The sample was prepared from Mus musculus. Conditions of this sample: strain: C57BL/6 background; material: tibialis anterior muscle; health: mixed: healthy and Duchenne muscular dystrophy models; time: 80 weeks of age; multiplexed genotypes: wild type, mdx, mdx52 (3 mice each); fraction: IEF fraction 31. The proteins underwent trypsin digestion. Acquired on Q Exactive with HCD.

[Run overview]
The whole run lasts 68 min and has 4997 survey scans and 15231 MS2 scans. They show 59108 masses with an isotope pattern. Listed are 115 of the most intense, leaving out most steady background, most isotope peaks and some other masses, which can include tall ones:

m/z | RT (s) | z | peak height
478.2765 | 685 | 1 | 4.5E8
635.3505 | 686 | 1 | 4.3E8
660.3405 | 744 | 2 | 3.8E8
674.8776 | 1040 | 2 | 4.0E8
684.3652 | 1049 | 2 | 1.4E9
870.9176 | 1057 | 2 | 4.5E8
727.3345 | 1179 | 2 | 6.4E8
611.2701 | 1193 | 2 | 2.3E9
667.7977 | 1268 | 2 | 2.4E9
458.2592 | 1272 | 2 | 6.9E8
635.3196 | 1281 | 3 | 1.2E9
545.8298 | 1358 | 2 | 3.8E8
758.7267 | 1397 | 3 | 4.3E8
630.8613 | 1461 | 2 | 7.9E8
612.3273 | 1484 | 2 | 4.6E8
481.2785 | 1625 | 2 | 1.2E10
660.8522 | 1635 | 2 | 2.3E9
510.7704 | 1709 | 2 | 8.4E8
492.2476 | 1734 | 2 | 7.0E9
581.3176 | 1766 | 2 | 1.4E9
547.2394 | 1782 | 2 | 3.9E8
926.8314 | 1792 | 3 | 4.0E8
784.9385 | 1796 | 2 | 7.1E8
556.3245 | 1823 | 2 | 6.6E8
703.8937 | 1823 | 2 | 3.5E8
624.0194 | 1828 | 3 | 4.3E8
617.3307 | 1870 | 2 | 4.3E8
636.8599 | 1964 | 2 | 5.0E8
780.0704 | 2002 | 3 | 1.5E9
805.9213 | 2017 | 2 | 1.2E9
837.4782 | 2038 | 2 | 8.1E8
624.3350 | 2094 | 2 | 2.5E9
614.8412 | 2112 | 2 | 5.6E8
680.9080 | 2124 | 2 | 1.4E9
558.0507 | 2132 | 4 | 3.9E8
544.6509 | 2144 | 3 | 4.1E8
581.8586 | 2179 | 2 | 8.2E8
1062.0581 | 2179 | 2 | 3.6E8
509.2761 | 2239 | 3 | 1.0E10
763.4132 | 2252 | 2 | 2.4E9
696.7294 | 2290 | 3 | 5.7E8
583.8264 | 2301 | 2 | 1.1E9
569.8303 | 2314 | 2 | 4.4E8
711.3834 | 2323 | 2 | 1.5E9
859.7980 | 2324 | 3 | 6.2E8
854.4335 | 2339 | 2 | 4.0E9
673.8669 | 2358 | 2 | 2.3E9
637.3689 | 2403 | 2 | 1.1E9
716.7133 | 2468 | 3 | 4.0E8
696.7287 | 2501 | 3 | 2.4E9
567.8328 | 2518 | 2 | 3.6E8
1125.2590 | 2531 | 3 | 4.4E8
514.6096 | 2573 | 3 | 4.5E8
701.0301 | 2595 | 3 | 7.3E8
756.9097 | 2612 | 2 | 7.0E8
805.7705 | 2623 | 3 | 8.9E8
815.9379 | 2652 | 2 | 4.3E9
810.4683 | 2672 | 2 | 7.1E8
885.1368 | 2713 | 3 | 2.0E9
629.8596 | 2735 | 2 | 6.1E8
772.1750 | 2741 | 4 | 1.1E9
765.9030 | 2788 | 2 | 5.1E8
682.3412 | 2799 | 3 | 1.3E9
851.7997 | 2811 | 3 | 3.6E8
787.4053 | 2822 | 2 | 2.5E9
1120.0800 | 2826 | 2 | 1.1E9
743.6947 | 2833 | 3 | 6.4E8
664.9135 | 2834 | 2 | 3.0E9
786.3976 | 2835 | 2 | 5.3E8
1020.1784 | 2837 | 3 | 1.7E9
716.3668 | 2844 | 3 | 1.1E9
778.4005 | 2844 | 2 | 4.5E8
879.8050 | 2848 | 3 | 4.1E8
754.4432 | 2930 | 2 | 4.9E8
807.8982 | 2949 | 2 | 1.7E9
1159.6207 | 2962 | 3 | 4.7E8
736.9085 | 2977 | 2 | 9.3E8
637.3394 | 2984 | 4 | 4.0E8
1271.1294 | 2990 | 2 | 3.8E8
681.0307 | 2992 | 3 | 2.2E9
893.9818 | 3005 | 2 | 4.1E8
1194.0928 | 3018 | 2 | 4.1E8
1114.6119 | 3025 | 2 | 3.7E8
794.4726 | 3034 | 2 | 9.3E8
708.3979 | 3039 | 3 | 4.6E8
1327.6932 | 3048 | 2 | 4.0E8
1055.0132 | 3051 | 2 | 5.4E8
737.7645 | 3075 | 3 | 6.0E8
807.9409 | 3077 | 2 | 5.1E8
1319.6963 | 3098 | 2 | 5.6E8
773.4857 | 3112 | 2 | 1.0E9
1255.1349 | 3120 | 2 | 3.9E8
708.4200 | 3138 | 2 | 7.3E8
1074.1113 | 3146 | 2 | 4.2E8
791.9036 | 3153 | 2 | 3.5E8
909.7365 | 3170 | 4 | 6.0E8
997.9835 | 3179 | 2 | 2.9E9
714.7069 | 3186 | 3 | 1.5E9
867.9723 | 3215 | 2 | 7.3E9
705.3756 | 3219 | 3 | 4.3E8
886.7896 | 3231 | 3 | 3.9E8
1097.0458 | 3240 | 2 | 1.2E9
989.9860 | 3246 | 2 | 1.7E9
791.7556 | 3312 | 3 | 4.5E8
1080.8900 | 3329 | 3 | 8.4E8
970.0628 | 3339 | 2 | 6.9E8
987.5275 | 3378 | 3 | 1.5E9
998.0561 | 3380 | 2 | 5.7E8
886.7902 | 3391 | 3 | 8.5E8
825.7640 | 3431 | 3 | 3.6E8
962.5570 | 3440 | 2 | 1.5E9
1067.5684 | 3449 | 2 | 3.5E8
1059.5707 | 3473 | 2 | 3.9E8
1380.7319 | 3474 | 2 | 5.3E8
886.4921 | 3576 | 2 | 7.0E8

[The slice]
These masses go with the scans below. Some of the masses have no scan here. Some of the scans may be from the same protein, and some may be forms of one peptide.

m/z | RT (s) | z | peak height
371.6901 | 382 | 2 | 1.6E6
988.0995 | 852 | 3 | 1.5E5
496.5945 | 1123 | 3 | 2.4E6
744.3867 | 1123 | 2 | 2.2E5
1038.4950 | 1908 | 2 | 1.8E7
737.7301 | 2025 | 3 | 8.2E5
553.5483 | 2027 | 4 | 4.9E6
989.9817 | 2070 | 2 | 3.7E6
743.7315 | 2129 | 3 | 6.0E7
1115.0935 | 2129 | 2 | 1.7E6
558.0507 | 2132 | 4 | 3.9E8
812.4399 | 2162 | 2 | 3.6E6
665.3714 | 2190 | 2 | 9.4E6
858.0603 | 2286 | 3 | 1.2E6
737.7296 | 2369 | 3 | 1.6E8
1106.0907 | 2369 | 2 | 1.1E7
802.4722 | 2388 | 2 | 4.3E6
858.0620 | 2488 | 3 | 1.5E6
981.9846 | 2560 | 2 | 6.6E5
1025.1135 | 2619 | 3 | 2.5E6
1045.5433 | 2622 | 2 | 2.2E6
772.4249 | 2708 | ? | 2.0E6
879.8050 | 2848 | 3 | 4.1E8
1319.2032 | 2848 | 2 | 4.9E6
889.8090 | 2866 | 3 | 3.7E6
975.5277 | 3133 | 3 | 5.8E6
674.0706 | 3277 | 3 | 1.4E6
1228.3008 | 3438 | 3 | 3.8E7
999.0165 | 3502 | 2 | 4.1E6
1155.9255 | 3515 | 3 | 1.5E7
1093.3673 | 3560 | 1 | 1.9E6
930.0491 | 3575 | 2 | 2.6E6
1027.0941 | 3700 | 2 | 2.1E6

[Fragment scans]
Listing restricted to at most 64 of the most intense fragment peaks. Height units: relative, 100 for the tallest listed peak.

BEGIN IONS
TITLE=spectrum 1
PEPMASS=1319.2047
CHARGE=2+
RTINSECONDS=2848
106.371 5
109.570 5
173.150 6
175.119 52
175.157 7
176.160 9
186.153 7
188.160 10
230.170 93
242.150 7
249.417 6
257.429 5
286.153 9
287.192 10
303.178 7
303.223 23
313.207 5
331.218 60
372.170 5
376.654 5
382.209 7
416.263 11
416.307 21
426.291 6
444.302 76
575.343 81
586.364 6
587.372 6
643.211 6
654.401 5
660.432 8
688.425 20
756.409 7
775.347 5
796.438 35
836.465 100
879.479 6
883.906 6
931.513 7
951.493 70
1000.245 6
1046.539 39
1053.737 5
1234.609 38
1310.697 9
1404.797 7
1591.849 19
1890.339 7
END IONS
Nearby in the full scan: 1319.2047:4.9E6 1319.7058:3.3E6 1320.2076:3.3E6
Matches:
#1 (tmt)-TLMLNEDK(tmt)PADDYSAVLQR | 99%
From: Sarcalumenin (Srl, Q7TQ48)
Interpreted peaks:
836.465 y7
230.170 tag ion
575.343 b3
444.302 b2
951.493 y8
331.218 b1
175.119 y1
1046.539 b7
1234.609 y11
796.438 y12++
303.223 a1
416.307 a2
688.425 b4
416.263 y3
1310.697 parent-NH3++
286.153 y2-NH3
660.432 a4
931.513 b6
303.178 y2
242.150 internal-LQ
586.364 y5
426.291 b2-H2O

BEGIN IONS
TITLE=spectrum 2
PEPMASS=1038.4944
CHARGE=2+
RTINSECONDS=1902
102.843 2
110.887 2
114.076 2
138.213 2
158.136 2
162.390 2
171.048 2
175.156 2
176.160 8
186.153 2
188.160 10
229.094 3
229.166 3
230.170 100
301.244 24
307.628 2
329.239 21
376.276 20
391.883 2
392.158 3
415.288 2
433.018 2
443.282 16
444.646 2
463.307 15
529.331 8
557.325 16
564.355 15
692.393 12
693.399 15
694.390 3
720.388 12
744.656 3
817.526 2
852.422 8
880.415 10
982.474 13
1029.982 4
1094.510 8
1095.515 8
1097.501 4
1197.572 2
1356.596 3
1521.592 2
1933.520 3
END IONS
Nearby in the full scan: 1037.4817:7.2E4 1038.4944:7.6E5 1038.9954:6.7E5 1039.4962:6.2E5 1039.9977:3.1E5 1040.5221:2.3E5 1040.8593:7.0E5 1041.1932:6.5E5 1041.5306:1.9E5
Matches:
#1 (tmt)-VNNYC(cam)VDC(cam)EETSK(tmt) | 99%
From: Spectrin beta chain, erythrocytic (Sptb, P15508)
Interpreted peaks:
230.170 tag ion
301.244 a1
329.239 b1
376.276 y1
443.282 b2
557.325 b3
564.355 y3
463.307 y2
693.399 y4
982.474 y6
720.388 b4
692.393 a4
880.415 b5
852.422 a5
1095.515 b7 iso1
529.331 a3
1094.510 b7
1097.501 y7
1029.982 parent-NH3++
229.094 internal-NN
392.158 internal-NNY
1356.596 y9
415.288 a2

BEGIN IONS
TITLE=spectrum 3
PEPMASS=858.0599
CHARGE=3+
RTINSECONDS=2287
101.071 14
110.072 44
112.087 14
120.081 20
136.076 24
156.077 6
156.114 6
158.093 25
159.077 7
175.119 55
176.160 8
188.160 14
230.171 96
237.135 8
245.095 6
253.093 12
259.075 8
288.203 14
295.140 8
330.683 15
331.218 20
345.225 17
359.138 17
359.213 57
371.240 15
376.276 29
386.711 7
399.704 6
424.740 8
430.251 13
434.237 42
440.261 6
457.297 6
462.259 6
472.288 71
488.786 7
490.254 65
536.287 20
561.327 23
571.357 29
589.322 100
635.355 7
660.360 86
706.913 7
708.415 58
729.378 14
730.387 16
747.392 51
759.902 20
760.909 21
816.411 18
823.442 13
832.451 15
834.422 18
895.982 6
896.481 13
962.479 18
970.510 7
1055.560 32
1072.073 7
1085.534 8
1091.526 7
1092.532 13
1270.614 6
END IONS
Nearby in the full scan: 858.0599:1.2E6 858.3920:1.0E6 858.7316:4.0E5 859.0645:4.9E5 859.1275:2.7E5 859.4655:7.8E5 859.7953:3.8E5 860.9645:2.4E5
Matches:
#1 (tmt)-EMVASSQEM(ox)GQDFDHVTM(ox)LR | 99%
From: Spectrin beta chain, erythrocytic (Sptb, P15508)
Interpreted peaks:
589.322 b3
230.171 tag ion
660.360 b4
472.288 y4-CH4SO
490.254 b2
708.415 y6-CH4SO
359.213 b1
175.119 y1
747.392 b5
110.072 H immonium
571.357 y5-CH4SO
158.093 y1-NH3
561.327 a3
536.287 y4
331.218 a1
120.081 F immonium
962.479 b7
834.422 b6
816.411 b6-H2O
371.240 y3-CH4SO
288.203 y2
112.087 R-NH3 immonium
101.071 Q immonium
729.378 b5-H2O
823.442 y7-CH4SO
253.093 internal-DH
237.135 internal-HV
1085.534 y9-CH4SO
970.510 y8-CH4SO
635.355 y5
159.077 internal-AS
1091.526 b8
386.711 y6++
1270.614 y11-CH4SO
462.259 a2

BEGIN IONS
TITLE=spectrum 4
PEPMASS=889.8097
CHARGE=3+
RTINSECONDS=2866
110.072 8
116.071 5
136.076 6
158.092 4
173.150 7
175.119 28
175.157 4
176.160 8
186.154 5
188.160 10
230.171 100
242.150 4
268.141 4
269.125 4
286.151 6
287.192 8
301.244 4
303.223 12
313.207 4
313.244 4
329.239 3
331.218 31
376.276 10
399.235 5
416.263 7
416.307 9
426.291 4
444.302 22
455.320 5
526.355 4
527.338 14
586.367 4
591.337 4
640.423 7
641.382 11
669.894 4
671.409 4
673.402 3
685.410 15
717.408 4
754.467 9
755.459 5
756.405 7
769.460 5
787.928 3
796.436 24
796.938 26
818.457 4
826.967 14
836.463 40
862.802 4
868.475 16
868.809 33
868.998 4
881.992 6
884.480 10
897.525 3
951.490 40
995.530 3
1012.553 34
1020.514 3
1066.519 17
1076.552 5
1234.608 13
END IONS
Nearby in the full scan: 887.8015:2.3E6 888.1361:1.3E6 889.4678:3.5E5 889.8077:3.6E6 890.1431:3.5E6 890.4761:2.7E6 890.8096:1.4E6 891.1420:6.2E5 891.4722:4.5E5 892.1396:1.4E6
Relative to scan 1, this peptide measures about 30.01 Da heavier. The peaks in common include scan 1's b2, y1, y3, y5, y7, y8, y11 and y12++. Shifted by that mass: scan 1's b7 to 1076.552.
Matches:
#1 (tmt)-TLM(ox)LNE(me)DK(tmt)PADDYSAVLQR | 75%
#2 (tmt)-TLM(ox)LNED(me)K(tmt)PADDYSAVLQR | 15%
The site of the modification is ambiguous.
From: Sarcalumenin (Srl, Q7TQ48)
Interpreted peaks (top candidate):
230.171 tag ion
836.463 y7
951.490 y8
1012.553 b7-CH4SO
868.809 parent-CH4SO+++ iso1
331.218 b1
175.119 y1
796.938 y12++ iso1
796.436 y12++
444.302 b2
1066.519 y9
868.475 parent-CH4SO+++
527.338 b3-CH4SO
1234.608 y11
303.223 a1
641.382 internal-DK(tmt)PA
754.467 b5-CH4SO
416.307 a2
640.423 b4-CH4SO
416.263 y3
286.151 y2-NH3
136.076 Y immonium
399.235 y3-NH3
455.320 internal-K(tmt)P
1076.552 b7
158.092 y1-NH3
717.408 b8++
591.337 b3
426.291 b2-H2O
526.355 internal-K(tmt)PA
586.367 y5
242.150 internal-LQ
787.928 y12-NH3++
897.525 b6-CH4SO
673.402 y6

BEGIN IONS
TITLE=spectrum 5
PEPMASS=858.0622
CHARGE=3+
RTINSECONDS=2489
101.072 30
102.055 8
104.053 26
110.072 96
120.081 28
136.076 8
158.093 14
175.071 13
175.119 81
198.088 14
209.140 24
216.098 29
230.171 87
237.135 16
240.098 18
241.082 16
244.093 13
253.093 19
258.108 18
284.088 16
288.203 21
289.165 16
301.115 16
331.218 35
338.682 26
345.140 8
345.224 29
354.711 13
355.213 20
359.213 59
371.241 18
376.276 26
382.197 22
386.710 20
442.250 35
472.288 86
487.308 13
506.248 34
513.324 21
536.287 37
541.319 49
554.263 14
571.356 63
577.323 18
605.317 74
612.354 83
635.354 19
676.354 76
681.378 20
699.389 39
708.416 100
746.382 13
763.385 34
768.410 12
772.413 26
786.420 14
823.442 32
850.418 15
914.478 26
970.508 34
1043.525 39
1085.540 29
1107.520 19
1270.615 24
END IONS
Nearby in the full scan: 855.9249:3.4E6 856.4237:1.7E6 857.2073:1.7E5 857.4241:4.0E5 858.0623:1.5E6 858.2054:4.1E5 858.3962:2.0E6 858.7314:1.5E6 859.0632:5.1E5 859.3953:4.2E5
Same precursor as scan 3, but 3 min later. A modification may sit on another residue here, which would move the fragments between the two sites. The peaks in common include scan 3's b1, y1, y2, y4, y5 and y6++.
Matches:
#1 (tmt)-EM(ox)VASSQEMGQDFDHVTM(ox)LR | 99%
From: Spectrin beta chain, erythrocytic (Sptb, P15508)
Interpreted peaks:
708.416 y6-CH4SO
110.072 H immonium
230.171 tag ion
472.288 y4-CH4SO
612.354 b4-CH4SO
175.119 y1
676.354 b4
605.317 b3
571.356 y5-CH4SO
359.213 b1
541.319 b3-CH4SO
1043.525 b8-CH4SO
699.389 b5-CH4SO
536.287 y4
442.250 b2-CH4SO
331.218 a1
970.508 y8-CH4SO
763.385 b5
506.248 b2
823.442 y7-CH4SO
101.072 Q immonium
1085.540 y9-CH4SO
120.081 F immonium
914.478 b7-CH4SO
772.413 y6
104.053 M immonium
1270.615 y11-CH4SO
288.203 y2
386.710 y6++
635.354 y5
1107.520 b8
577.323 a3
371.241 y3-CH4SO
301.115 internal-GQD
850.418 b6
158.093 y1-NH3
786.420 b6-CH4SO
354.711 y6-CH4SO++
102.055 E immonium
345.140 internal-SQE

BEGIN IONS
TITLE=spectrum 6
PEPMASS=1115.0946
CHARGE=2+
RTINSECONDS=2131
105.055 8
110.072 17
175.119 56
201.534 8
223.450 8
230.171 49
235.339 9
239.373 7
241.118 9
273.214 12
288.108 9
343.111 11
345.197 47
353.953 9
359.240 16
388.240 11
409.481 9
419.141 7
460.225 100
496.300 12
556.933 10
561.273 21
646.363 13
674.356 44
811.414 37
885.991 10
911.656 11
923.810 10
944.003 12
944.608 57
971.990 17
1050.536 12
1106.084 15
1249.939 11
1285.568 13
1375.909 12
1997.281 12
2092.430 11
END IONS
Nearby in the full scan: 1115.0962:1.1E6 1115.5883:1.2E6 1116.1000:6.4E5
Matches:
#1 (tmt)-DDTLHETEDVK(tmt)EAIR | 99%
From: Cytochrome b-c1 complex subunit 7 (Uqcrb, Q9D855)
Interpreted peaks:
460.225 b2
944.608 y6
175.119 y1
230.171 tag ion
345.197 b1
674.356 b4
811.414 b5
561.273 b3
110.072 H immonium
359.240 y3
1106.084 parent-H2O++
646.363 a4
1285.568 b9

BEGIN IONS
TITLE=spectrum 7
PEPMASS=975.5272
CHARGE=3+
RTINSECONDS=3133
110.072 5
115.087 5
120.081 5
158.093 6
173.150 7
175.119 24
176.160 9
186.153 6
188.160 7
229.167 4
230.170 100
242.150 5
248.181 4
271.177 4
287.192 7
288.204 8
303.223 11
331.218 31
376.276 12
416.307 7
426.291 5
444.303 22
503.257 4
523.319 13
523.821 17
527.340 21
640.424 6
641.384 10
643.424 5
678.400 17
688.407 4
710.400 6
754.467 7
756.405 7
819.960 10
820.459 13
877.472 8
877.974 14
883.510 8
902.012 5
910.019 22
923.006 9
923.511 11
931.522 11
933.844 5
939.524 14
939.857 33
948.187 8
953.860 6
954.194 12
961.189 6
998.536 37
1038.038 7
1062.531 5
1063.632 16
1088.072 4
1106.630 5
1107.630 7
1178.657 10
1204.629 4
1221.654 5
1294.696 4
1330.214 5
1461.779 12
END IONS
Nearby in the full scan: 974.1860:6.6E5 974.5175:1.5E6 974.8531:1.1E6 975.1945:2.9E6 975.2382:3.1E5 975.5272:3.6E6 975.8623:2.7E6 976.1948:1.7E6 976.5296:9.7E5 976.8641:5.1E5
Matches:
#1 (tmt)-TLM(ox)LNEDK(tmt)PADDYSAVLQ(deam)RLR isolated at M+1 | 65%
From: Sarcalumenin (Srl, Q7TQ48), if the peptide is right
Interpreted peaks:
230.170 tag ion
998.536 b7-CH4SO
331.218 b1
175.119 y1
444.303 b2
527.340 b3-CH4SO
954.194 parent-CH4SO+++ iso1
303.223 a1
931.522 y14++
923.511 y14-NH3++ iso1
641.384 internal-DK(tmt)PA
923.006 y14-NH3++
288.204 y2
883.510 b6-CH4SO
1107.630 y9 iso1
416.307 a2
754.467 b5-CH4SO
158.093 y1-NH3
640.424 b4-CH4SO
710.400 b8++
953.860 parent-CH4SO+++
1062.531 b7
1221.654 y10
426.291 b2-H2O
1106.630 y9
1204.629 y10-NH3
271.177 y2-NH3

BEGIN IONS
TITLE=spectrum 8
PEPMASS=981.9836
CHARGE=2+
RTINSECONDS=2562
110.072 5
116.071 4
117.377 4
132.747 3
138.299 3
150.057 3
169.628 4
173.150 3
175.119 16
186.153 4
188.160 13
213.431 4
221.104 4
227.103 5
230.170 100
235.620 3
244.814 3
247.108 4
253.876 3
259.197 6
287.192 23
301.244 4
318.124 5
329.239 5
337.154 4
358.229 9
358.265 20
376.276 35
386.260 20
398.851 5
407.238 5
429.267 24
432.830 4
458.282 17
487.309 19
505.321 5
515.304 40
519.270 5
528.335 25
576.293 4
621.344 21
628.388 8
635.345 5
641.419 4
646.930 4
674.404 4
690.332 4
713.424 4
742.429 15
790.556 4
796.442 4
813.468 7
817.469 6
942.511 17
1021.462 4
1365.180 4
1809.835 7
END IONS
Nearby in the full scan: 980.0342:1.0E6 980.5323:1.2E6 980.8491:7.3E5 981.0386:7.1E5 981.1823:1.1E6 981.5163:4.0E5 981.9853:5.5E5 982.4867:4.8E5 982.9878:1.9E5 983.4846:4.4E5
Matches:
#1 (tmt)-GVEINAEAGNMEAIC(cam)R | 99%
From: Delta-sarcoglycan (Sgcd, P82347)
Interpreted peaks:
230.170 tag ion
515.304 b3
287.192 b1
358.265 a2
386.260 b2
487.309 a3
942.511 b7
175.119 y1
742.429 b5
628.388 b4
813.468 b6
259.197 a1
318.124 y2-NH3
519.270 y4
1021.462 y9
796.442 b6-NH3

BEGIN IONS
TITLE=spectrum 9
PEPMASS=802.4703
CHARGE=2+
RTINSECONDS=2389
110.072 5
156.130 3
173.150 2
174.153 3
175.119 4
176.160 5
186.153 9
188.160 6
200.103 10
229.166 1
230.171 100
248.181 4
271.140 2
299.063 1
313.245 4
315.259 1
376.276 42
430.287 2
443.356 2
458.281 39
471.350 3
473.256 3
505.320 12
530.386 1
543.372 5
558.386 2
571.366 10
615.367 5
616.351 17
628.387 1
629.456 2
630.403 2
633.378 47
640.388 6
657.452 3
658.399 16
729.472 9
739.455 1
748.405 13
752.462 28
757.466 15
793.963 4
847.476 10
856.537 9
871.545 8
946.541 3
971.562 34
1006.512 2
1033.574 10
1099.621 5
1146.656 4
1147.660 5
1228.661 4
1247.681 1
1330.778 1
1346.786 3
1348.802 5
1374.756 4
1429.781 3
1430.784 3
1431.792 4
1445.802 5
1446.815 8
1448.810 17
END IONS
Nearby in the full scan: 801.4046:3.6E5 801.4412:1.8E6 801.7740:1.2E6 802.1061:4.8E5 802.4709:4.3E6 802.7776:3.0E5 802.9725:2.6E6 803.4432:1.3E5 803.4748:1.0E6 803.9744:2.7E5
Matches:
#1 (tmt)-K(succ)LSVVDQEK(tmt) | 90%
From: Beta-enolase (Eno3, P21550)
Interpreted peaks:
230.171 tag ion
633.378 y3
376.276 y1
458.281 b1
971.562 b6
616.351 y3-NH3
658.399 b3
757.466 b4
748.405 y4
505.320 y2
1033.574 y7
847.476 y5
571.366 b2
729.472 a4
856.537 b5
640.388 b3-H2O
615.367 y3-H2O
543.372 a2
1147.660 y8 iso1
1099.621 b7
793.963 parent-NH3++
1228.661 b8
1146.656 y8
946.541 y6
630.403 a3
430.287 a1
739.455 b4-H2O

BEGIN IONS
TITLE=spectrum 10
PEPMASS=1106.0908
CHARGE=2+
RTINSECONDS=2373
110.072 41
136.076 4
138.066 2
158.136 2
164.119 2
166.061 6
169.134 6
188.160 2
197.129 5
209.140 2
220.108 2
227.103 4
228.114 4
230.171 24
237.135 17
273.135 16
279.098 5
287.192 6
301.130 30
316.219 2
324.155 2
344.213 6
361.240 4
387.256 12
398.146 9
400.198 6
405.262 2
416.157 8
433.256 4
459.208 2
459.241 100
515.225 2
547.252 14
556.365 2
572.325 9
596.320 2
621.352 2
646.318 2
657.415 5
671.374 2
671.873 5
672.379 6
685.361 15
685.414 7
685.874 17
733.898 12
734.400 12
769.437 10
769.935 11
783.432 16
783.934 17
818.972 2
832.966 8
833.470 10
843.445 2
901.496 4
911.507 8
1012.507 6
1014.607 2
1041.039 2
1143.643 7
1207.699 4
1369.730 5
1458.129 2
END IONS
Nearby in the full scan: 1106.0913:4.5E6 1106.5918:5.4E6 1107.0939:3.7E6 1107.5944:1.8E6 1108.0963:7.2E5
Matches:
#1 (tmt)-GGDPTK(tmt)EPEPVVHYDI | 99%
From: NADH dehydrogenase [ubiquinone] 1 beta subcomplex subunit 8, mitochondrial (Ndufb8, Q9D6J5)
Interpreted peaks:
459.241 b3
110.072 H immonium
301.130 internal-HY
230.171 tag ion
783.934 b11++ iso1
237.135 internal-VH
273.135 internal-HY-CO
783.432 b11++
547.252 y4
734.400 b10++ iso1
733.898 b10++
833.470 b12++ iso1
911.507 internal-PTK(tmt)EPE
832.966 b12++
416.157 internal-HYD
1143.643 b7
344.213 b2
287.192 b1
169.134 internal-PV-CO
400.198 internal-VHY
1369.730 b9
279.098 internal-YD
197.129 internal-PV
227.103 internal-EP
136.076 Y immonium
901.496 b13++
433.256 internal-PVVH
556.365 internal-PTK(tmt)
324.155 internal-PEP
515.225 internal-VHYD
316.219 a2
1014.607 b6
209.140 internal-VH-CO
596.320 internal-PVVHY
646.318 y5

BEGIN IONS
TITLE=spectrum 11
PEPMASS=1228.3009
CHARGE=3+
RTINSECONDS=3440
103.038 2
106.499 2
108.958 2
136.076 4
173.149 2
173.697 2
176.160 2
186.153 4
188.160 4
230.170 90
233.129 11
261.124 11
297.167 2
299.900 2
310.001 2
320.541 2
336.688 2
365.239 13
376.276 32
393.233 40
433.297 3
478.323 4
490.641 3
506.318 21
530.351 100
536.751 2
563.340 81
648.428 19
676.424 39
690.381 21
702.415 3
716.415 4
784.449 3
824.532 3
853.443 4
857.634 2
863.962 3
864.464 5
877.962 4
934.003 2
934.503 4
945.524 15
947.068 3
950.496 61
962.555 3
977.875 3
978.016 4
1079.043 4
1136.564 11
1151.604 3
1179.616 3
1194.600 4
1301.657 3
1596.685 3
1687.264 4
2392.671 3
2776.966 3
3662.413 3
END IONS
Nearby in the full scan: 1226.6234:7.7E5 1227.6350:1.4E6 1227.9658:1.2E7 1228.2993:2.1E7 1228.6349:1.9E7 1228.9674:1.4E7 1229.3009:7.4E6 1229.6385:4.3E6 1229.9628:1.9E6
Matches:
#1 (tmt)-YLGIPGDK(tmt)EYC(cam)ISSDDLFSLPYC(cam)PGK(tmt) isolated at M+1 | 99%
From: Thioredoxin reductase 1, cytoplasmic (Txnrd1, Q9JMH6)
Interpreted peaks:
530.351 y3
230.170 tag ion
563.340 b3
950.496 y6
393.233 b1
676.424 b4
376.276 y1
506.318 b2
690.381 y4
648.428 a4
945.524 b7
365.239 a1
1136.564 b16++
233.129 internal-PY-CO
261.124 internal-PY
853.443 y5
136.076 Y immonium
1079.043 b15++
934.503 b12++
478.323 a2
716.415 b9++
978.016 b13++
877.962 b11++
433.297 y2

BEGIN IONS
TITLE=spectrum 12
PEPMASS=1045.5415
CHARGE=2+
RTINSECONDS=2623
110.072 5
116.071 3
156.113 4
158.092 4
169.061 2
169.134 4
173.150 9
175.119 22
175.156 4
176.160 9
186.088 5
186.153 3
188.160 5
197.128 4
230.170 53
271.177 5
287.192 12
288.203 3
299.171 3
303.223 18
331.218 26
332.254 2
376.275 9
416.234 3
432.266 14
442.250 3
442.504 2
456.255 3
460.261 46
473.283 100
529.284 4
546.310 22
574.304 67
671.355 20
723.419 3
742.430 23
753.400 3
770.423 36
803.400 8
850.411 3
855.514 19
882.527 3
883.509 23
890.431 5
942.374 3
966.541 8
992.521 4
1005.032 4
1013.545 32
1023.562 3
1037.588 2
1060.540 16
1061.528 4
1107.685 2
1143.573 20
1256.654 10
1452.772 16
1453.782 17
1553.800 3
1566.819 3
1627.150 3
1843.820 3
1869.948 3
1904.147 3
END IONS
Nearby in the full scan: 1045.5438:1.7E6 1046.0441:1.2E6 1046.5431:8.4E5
Matches:
#1 (tmt)-TENPVIM(ox)GLSSQN(deam)GQLR | 99%
From: Probable ATP-dependent RNA helicase DDX6 (Ddx6, P54823)
Interpreted peaks:
473.283 y4
574.304 b3
230.170 tag ion
460.261 b2
770.423 b5
1013.545 parent-CH4SO++
331.218 b1
883.509 b6
742.430 a5
546.310 a3
175.119 y1
1143.573 y11-CH4SO
671.355 b4
855.514 a6
303.223 a1
1453.782 y14-CH4SO iso1
1060.540 y10
1452.772 y14-CH4SO
432.266 a2
1256.654 y12-CH4SO
966.541 b7-CH4SO
803.400 y7
186.088 internal-GQ
271.177 y2-NH3
890.431 y8
197.128 internal-PV
158.092 y1-NH3
169.134 internal-PV-CO
288.203 y2
456.255 y4-NH3
1553.800 b13-CH4SO
1566.819 y15-CH4SO
299.171 internal-GQL
1023.562 b8-CH4SO
753.400 b5-NH3
442.250 b2-H2O

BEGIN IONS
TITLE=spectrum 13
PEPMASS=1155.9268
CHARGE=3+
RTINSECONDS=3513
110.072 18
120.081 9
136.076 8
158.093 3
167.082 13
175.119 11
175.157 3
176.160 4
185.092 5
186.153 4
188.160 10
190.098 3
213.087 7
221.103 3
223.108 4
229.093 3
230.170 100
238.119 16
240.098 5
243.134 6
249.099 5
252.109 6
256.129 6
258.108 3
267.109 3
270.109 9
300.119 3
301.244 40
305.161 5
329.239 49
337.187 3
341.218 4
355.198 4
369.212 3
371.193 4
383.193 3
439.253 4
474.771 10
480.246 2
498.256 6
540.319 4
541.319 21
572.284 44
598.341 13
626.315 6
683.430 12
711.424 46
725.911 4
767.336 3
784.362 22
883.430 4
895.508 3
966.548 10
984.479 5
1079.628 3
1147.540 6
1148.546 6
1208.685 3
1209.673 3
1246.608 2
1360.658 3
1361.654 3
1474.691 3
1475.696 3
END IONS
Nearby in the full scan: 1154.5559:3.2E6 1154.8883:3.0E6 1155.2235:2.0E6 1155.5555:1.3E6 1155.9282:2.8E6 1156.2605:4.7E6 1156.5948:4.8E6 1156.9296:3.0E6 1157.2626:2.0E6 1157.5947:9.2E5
Matches:
#1 (tmt)-VPDGLPSALEQLYLEHNNVYTVPDSYFR | 99%
From: Fibromodulin (Fmod, P50608)
Interpreted peaks:
230.170 tag ion
329.239 b1
711.424 b5
572.284 y4
301.244 a1
784.362 y6
541.319 b3
110.072 H immonium
238.119 internal-PSA-H2O
598.341 b4
167.082 internal-PS-H2O
683.430 a5
175.119 y1
966.548 b8
270.109 internal-PDG
120.081 F immonium
136.076 Y immonium
213.087 internal-PD
1148.546 y9 iso1
243.134 internal-LE
1147.540 y9
252.109 internal-HN
256.129 internal-PSA
498.256 internal-PSALE
626.315 internal-PSALEQ
984.479 y8
185.092 internal-PS
240.098 internal-EQ-H2O
305.161 y2-NH3
249.099 internal-EH-H2O
355.198 internal-GLPS
883.430 y7
371.193 internal-LEQ
1079.628 b9
1361.654 y11 iso1
300.119 internal-PDS
1475.696 y12 iso1
267.109 internal-EH
767.336 y6-NH3
895.508 b7
258.108 internal-EQ
383.193 internal-PDGL
229.093 internal-NN
369.212 internal-LPSA
158.093 y1-NH3
1360.658 y11
1474.691 y12
480.246 internal-PDGLP
1246.608 y10

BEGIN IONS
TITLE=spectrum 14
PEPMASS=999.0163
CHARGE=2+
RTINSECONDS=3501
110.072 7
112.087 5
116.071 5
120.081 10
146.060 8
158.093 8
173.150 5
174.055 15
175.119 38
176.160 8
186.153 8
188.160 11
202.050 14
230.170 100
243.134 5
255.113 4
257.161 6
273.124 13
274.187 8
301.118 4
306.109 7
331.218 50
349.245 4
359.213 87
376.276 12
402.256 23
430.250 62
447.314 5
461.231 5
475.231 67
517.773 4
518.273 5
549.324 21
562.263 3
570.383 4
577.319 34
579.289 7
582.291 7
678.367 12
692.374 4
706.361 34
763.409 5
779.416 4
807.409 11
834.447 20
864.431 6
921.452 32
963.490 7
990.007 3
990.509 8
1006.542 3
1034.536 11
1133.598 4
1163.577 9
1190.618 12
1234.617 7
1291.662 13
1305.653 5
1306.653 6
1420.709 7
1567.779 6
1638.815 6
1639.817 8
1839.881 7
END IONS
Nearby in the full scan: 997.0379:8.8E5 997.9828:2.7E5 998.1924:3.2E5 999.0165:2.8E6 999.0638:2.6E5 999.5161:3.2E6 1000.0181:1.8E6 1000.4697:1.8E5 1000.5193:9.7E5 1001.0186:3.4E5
Matches:
#1 (tmt)-EAFETGGLEAALSW(diox)VR | 90%
From: Immunity-related GTPase family Q protein (Irgq, Q8VIM9)
Interpreted peaks:
230.170 tag ion
359.213 b1
475.231 y3-NH3
430.250 b2
331.218 a1
175.119 y1
577.319 b3
706.361 b4
921.452 b7
402.256 a2
549.324 a3
834.447 y7
1291.662 y12
678.367 a4
1190.618 y11
807.409 b5
1034.536 b8
120.081 F immonium
1163.577 b9
158.093 y1-NH3
1639.817 y15 iso1
990.509 parent-NH3++
274.187 y2
1234.617 b10
579.289 y4
963.490 y8
1420.709 y13
306.109 internal-SW(diox)
864.431 b6
1638.815 y15
1306.653 b11 iso1
1567.779 y14
257.161 y2-NH3
243.134 internal-LE
112.087 R-NH3 immonium
1305.653 b11
763.409 y6
692.374 y5
779.416 a5
1133.598 y10
990.007 parent-H2O++
562.263 y4-NH3
1006.542 a8

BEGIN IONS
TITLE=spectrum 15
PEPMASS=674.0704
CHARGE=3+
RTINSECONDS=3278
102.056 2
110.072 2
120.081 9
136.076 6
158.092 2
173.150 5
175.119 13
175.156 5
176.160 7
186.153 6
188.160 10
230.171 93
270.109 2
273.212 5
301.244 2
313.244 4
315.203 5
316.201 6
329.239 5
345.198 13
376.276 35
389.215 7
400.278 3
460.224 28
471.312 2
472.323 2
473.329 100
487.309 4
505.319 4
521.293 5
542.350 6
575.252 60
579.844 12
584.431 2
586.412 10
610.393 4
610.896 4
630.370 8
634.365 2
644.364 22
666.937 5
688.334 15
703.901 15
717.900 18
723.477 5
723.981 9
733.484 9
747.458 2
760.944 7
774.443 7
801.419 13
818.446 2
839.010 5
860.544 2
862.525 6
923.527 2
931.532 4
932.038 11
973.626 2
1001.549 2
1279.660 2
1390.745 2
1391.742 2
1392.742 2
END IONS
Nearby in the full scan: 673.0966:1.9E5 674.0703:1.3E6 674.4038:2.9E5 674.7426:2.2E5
Matches:
#1 (tmt)-DDDIIK(tmt)EFLPK(tmt) | 99%
From: Lipid droplet-associated hydrolase (Ldah, Q8BVA5)
Interpreted peaks:
473.329 y2
230.171 tag ion
575.252 b3
376.276 y1
460.224 b2
644.364 b7++
717.900 b8++
688.334 b4
345.198 b1
801.419 b5
579.844 b6++
586.412 y3
120.081 F immonium
733.484 y4
723.981 y8++ iso1
774.443 b9++
862.525 y5
723.477 y8++
666.937 y7++
610.896 y6++ iso1
610.393 y6++
487.309 internal-K(tmt)E
747.458 internal-IK(tmt)EF
102.056 E immonium
584.431 internal-IIK(tmt)

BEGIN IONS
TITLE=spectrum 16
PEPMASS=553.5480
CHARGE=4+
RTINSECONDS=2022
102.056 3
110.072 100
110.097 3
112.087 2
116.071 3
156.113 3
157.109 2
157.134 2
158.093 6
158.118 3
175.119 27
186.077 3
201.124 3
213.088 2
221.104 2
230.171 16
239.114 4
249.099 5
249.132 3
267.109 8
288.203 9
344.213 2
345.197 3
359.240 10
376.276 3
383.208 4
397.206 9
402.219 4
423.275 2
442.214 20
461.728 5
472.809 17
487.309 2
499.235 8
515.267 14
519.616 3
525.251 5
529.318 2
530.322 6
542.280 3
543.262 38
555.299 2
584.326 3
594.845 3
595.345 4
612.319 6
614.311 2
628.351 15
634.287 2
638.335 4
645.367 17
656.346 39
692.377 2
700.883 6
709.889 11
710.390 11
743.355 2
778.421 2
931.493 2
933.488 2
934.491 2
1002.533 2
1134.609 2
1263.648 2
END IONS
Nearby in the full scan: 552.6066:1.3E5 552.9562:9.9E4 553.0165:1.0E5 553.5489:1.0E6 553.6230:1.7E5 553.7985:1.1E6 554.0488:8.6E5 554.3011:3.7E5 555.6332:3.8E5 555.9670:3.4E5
Compared with scan 6, the neutral mass is about 18.01 Da lighter. The peaks in common include that scan's b1, y1 and y3. Moved by the same mass: scan 6's b2 to 442.214, b3 to 543.262, b4 to 656.346.
Matches:
#1 (tmt)-DD(-h2o)TLHETEDVK(tmt)EAIR | 85%
#2 (tmt)-D(-h2o)DTLHETEDVK(tmt)EAIR | 5%
The site of the modification is ambiguous.
From: Cytochrome b-c1 complex subunit 7 (Uqcrb, Q9D855)
Interpreted peaks (top candidate):
110.072 H immonium
656.346 b4
543.262 b3
175.119 y1
442.214 b2
645.367 y9++
472.809 y6++
230.171 tag ion
628.351 a4
515.267 a3
710.390 y10++ iso1
709.889 y10++
359.240 y3
288.203 y2
397.206 b5++
267.109 internal-HE
700.883 y10-H2O++
158.093 y1-NH3
530.322 y7++
249.099 internal-HE-H2O
461.728 b6++
525.251 b3-H2O
638.335 b4-H2O
239.114 internal-HE-CO
595.345 y8++ iso1
345.197 b1
594.845 y8++
102.056 E immonium
634.287 b9++
112.087 R-NH3 immonium
487.309 internal-K(tmt)E
423.275 y5++
778.421 y11++
157.109 y1-H2O

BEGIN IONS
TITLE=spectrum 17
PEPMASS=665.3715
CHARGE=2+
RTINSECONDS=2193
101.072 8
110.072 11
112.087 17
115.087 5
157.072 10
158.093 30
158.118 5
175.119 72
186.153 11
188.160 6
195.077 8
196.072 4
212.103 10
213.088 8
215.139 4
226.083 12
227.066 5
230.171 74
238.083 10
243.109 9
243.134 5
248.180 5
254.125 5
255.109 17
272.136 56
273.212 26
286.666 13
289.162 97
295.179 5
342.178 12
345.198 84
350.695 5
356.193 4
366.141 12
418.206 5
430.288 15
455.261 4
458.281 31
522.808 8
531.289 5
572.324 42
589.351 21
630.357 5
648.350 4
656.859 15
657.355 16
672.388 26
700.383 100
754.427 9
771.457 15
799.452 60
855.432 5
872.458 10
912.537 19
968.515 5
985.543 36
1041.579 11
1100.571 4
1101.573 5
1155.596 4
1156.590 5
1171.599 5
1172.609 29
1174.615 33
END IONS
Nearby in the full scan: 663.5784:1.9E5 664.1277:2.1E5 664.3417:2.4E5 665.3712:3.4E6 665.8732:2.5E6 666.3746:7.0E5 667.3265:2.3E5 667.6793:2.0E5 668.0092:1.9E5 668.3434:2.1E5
Matches:
#1 (tmt)-DLNQVIENR | 99%
From: Sarcalumenin (Srl, Q7TQ48)
Interpreted peaks:
700.383 b4
289.162 y2
345.198 b1
230.171 tag ion
175.119 y1
799.452 b5
272.136 y2-NH3
572.324 b3
985.543 y8
458.281 b2
158.093 y1-NH3
672.388 a4
912.537 b6
112.087 R-NH3 immonium
657.355 parent-NH3++ iso1
430.288 a2
771.457 a5
656.859 parent-NH3++
342.178 internal-NQV
1041.579 b7
872.458 y7
243.109 internal-NQ
101.072 Q immonium
531.289 y4
968.515 y8-NH3
855.432 y7-NH3
418.206 y3
630.357 y5
243.134 internal-IE
215.139 internal-IE-CO
356.193 internal-LNQ
455.261 internal-LNQV

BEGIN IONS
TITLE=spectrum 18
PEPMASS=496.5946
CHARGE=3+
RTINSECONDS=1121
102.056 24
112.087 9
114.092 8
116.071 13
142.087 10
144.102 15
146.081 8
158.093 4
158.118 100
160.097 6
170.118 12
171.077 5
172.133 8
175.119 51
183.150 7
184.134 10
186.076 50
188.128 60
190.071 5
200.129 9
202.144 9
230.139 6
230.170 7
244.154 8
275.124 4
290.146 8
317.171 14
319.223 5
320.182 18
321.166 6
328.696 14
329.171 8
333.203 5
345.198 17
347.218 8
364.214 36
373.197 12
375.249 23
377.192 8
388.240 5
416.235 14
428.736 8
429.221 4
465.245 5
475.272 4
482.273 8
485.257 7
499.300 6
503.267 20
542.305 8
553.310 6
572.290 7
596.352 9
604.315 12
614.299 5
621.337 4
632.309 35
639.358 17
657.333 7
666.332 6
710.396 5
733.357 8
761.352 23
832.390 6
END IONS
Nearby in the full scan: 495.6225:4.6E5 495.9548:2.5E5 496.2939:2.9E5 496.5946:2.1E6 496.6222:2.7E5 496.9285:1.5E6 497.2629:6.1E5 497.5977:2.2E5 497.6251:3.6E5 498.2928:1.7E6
Matches:
#1 (tmt)-DASEEAPLRDR | 99%
From: Sarcalumenin (Srl, Q7TQ48)
Interpreted peaks:
175.119 y1
364.214 y6++
632.309 b4
102.056 E immonium
761.352 b5
503.267 b3
320.182 y5-NH3++
345.198 b1
639.358 y5-NH3
328.696 y5++
416.235 b2
604.315 a4
112.087 R-NH3 immonium
733.357 a5
542.305 y4-NH3
482.273 internal-PLRD
428.736 y7++
290.146 y2
657.333 b10++
572.290 y10++
230.170 tag ion
485.257 b3-H2O
832.390 b6
388.240 a2
614.299 b4-H2O
710.396 y6-NH3
429.221 y3-NH3
158.093 y1-NH3
475.272 a3

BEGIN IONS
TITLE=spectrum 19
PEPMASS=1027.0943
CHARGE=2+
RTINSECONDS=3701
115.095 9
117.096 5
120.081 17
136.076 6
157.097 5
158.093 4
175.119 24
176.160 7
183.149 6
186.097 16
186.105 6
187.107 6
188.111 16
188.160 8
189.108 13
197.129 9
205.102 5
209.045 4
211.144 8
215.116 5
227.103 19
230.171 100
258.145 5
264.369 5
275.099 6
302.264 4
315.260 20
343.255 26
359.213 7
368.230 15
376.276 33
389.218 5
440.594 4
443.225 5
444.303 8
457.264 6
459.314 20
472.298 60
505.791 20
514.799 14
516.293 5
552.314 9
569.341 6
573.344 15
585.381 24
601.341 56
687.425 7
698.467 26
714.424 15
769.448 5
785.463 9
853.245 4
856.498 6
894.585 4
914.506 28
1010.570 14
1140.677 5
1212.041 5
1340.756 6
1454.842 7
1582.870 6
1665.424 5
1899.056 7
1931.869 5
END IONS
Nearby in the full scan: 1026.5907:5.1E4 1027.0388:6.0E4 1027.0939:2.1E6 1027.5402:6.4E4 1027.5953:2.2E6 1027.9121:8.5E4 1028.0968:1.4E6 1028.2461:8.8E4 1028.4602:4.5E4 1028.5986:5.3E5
Matches:
#1 (tmt)-LEEIAELVASSLPSPLR | 95%
From: Serine/threonine-protein phosphatase 4 regulatory subunit 3A (Ppp4r3a, Q6P2K6)
Interpreted peaks:
230.171 tag ion
472.298 b2
601.341 b3
914.506 b6
343.255 b1
175.119 y1
315.260 a1
368.230 y3-NH3
714.424 b4
573.344 a3
785.463 b5
552.314 y5-NH3
444.303 a2
569.341 y5
856.498 y8
258.145 internal-VAS
158.093 y1-NH3

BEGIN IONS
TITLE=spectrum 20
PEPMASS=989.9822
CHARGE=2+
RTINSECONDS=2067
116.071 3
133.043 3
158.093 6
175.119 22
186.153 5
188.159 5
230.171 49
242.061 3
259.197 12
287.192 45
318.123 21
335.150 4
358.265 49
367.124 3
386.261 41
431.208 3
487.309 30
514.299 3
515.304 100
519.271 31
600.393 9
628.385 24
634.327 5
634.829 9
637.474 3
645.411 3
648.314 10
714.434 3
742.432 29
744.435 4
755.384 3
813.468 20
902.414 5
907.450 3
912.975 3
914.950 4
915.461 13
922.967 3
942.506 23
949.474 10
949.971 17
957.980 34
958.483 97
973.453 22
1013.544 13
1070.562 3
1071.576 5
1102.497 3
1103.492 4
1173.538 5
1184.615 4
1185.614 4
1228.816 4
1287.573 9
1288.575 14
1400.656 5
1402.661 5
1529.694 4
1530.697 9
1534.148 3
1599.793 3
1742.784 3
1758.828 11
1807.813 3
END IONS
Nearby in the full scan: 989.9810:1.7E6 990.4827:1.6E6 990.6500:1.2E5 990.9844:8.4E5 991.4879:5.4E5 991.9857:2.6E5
Relative to scan 8, the neutral mass is about 16.00 Da heavier. Shared peaks include that scan's b2, b3, b4, b5, b6, b7, y1 and y4.
Matches:
#1 (tmt)-GVEINAEAGNM(ox)EAIC(cam)R | 99%
From: Delta-sarcoglycan (Sgcd, P82347)
Interpreted peaks:
515.304 b3
230.171 tag ion
358.265 a2
287.192 b1
386.261 b2
957.980 parent-CH4SO++
519.271 y4
487.309 a3
742.432 b5
628.385 b4
942.506 b7
973.453 y9-CH4SO
175.119 y1
318.123 y2-NH3
813.468 b6
1288.575 y12-CH4SO iso1
1013.544 b8
259.197 a1
648.314 y5
600.393 a4
1287.573 y12-CH4SO
158.093 y1-NH3
1173.538 y11-CH4SO
1400.656 y13-CH4SO
902.414 y8-CH4SO
1185.614 b10 iso1
335.150 y2
1529.694 y14-CH4SO
1103.492 y10-CH4SO iso1
1184.615 b10
1070.562 b9
714.434 a5
431.208 y3-NH3
133.043 C(cam) immonium
1102.497 y10-CH4SO

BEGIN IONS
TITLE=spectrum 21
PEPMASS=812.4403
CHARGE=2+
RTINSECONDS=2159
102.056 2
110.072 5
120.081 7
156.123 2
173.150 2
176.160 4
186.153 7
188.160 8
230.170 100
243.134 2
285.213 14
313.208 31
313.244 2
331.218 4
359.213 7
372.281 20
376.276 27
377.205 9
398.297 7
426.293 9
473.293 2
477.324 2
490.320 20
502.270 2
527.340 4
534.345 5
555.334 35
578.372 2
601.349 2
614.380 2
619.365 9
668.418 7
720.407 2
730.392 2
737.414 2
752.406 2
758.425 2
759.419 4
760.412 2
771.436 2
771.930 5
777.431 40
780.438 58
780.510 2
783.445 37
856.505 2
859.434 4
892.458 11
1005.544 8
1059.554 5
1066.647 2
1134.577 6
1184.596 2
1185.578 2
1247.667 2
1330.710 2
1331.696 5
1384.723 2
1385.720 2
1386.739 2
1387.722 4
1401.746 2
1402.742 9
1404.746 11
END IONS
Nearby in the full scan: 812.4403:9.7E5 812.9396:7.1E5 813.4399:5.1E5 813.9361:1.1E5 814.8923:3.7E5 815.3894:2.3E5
Matches:
#1 (tmt)-M(ox)IELDGTENK(tmt) | 99%
From: Beta-enolase (Eno3, P21550) (or a close relative)
Interpreted peaks:
230.170 tag ion
780.438 parent-CH4SO++
777.431 y5
783.445 b5-CH4SO
555.334 b3-CH4SO
376.276 y1
490.320 y2
892.458 y6
426.293 b2-CH4SO
619.365 y3
377.205 b1
1005.544 y7
668.418 b4-CH4SO
759.419 y5-H2O
601.349 y3-H2O
102.056 E immonium
1247.667 y9
473.293 y2-NH3
760.412 y5-NH3
720.407 y4
1184.596 b9-CH4SO

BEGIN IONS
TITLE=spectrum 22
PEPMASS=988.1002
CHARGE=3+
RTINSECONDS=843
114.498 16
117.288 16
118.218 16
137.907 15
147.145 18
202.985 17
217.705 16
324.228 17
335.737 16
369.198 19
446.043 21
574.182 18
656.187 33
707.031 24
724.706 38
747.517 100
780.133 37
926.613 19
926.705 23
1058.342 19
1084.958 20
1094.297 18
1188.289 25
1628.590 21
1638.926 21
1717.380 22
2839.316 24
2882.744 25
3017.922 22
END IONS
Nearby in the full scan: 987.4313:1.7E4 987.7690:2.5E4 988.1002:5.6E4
Matches: unassigned

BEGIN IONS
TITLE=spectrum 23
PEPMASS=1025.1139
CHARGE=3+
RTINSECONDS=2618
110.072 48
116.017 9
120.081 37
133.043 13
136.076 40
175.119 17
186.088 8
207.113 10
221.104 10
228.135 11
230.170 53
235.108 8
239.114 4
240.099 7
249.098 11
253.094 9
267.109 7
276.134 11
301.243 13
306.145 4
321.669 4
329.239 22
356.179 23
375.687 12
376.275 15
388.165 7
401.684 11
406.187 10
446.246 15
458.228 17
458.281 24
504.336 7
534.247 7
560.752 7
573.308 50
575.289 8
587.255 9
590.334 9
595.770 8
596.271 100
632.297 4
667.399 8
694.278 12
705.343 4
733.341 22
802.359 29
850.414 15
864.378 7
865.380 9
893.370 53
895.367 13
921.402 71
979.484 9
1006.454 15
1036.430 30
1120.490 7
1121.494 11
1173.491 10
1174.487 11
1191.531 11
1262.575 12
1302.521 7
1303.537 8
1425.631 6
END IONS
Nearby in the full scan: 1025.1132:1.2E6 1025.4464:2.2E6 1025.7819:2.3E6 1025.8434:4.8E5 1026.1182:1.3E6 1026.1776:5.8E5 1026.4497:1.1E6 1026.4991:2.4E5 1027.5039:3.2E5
Matches:
#1 (tmt)-VEDC(cam)C(cam)LNAAYAFQEHDGGLC(cam)QAC(cam)R | 99%
From: Properdin (Cfp, P11680)
Interpreted peaks:
921.402 y8
230.170 tag ion
893.370 b5
573.308 b3
110.072 H immonium
136.076 Y immonium
120.081 F immonium
1036.430 y9
458.281 b2
733.341 b4
329.239 b1
175.119 y1
1006.454 b6
133.043 C(cam) immonium
301.243 a1
1262.575 b9
694.278 y5
1191.531 b8
1174.487 y10 iso1
249.098 internal-EH-H2O
276.134 internal-FQ
228.135 internal-LN
406.187 y3
207.113 internal-AY-CO
1173.491 y10
865.380 a5
253.094 internal-HD
587.255 y10++
186.088 internal-NA
235.108 internal-AY
534.247 y4
864.378 y7
1120.490 b7
267.109 internal-EH
1302.521 y11
388.165 internal-C(cam)LN
1425.631 b10
239.114 internal-EH-CO
306.145 internal-AAY
705.343 a4

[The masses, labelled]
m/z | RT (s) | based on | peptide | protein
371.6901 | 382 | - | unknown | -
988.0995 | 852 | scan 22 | unknown | -
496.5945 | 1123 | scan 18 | (tmt)-DASEEAPLRDR | Srl
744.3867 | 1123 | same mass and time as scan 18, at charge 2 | (tmt)-DASEEAPLRDR | Srl
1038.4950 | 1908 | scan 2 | (tmt)-VNNYC(cam)VDC(cam)EETSK(tmt) | Sptb
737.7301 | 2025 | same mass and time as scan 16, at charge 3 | (tmt)-DD(-h2o)TLHETEDVK(tmt)EAIR (site uncertain) | Uqcrb
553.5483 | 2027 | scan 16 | (tmt)-DD(-h2o)TLHETEDVK(tmt)EAIR (site uncertain) | Uqcrb
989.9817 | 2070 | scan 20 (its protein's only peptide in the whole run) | (tmt)-GVEINAEAGNM(ox)EAIC(cam)R | Sgcd (rests on one peptide)
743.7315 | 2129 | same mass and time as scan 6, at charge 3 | (tmt)-DDTLHETEDVK(tmt)EAIR | Uqcrb
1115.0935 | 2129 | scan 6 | (tmt)-DDTLHETEDVK(tmt)EAIR | Uqcrb
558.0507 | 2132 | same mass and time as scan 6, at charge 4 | (tmt)-DDTLHETEDVK(tmt)EAIR | Uqcrb
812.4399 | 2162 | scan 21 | (tmt)-M(ox)IELDGTENK(tmt) | Eno3 (or a close relative)
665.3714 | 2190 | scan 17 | (tmt)-DLNQVIENR | Srl
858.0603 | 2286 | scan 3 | (tmt)-EMVASSQEM(ox)GQDFDHVTM(ox)LR | Sptb
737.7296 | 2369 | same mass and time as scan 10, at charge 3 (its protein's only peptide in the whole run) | (tmt)-GGDPTK(tmt)EPEPVVHYDI | Ndufb8 (rests on one peptide)
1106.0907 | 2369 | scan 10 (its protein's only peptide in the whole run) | (tmt)-GGDPTK(tmt)EPEPVVHYDI | Ndufb8 (rests on one peptide)
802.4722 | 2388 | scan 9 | (tmt)-K(succ)LSVVDQEK(tmt) | Eno3
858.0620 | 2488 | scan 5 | (tmt)-EM(ox)VASSQEMGQDFDHVTM(ox)LR | Sptb
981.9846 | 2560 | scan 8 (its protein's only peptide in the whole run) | (tmt)-GVEINAEAGNMEAIC(cam)R | Sgcd (rests on one peptide)
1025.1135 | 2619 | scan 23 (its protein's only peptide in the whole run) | (tmt)-VEDC(cam)C(cam)LNAAYAFQEHDGGLC(cam)QAC(cam)R | Cfp (rests on one peptide)
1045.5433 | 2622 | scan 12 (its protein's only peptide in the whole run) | (tmt)-TENPVIM(ox)GLSSQN(deam)GQLR | Ddx6 (rests on one peptide)
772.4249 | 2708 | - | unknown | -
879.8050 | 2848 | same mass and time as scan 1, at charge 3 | (tmt)-TLMLNEDK(tmt)PADDYSAVLQR | Srl
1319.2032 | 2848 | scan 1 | (tmt)-TLMLNEDK(tmt)PADDYSAVLQR | Srl
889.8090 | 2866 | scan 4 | (tmt)-TLM(ox)LNE(me)DK(tmt)PADDYSAVLQR (site uncertain) | Srl
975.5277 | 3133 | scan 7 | (tmt)-TLM(ox)LNEDK(tmt)PADDYSAVLQ(deam)RLR isolated at M+1 (uncertain) | Srl, if the peptide is right
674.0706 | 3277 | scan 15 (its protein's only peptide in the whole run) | (tmt)-DDDIIK(tmt)EFLPK(tmt) | Ldah (rests on one peptide)
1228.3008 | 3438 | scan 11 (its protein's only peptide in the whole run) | (tmt)-YLGIPGDK(tmt)EYC(cam)ISSDDLFSLPYC(cam)PGK(tmt) isolated at M+1 | Txnrd1 (rests on one peptide)
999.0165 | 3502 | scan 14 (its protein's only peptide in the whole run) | (tmt)-EAFETGGLEAALSW(diox)VR | Irgq (rests on one peptide)
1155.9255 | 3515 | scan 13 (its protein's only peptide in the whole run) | (tmt)-VPDGLPSALEQLYLEHNNVYTVPDSYFR | Fmod (rests on one peptide)
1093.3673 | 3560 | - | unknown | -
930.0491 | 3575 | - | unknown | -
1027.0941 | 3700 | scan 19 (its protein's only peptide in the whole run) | (tmt)-LEEIAELVASSLPSPLR | Ppp4r3a (rests on one peptide)

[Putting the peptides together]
- Scans 1, 4, 17 and 18: 3 peptides of Sarcalumenin (Srl, Q7TQ48). These scans cover residues 24-34, 40-58 and 316-324 of its 472 residues. Scan 7 may belong here too.
- Scans 2, 3 and 5: 2 peptides of Spectrin beta chain, erythrocytic (Sptb, P15508). These scans cover residues 948-960 and 1702-1721 of its 2128 residues.
- Scans 9 and 21: 2 peptides of Beta-enolase (Eno3, P21550). These scans cover residues 81-89 and 94-103 of its 434 residues. 1 of the peptides could also come from a close relative.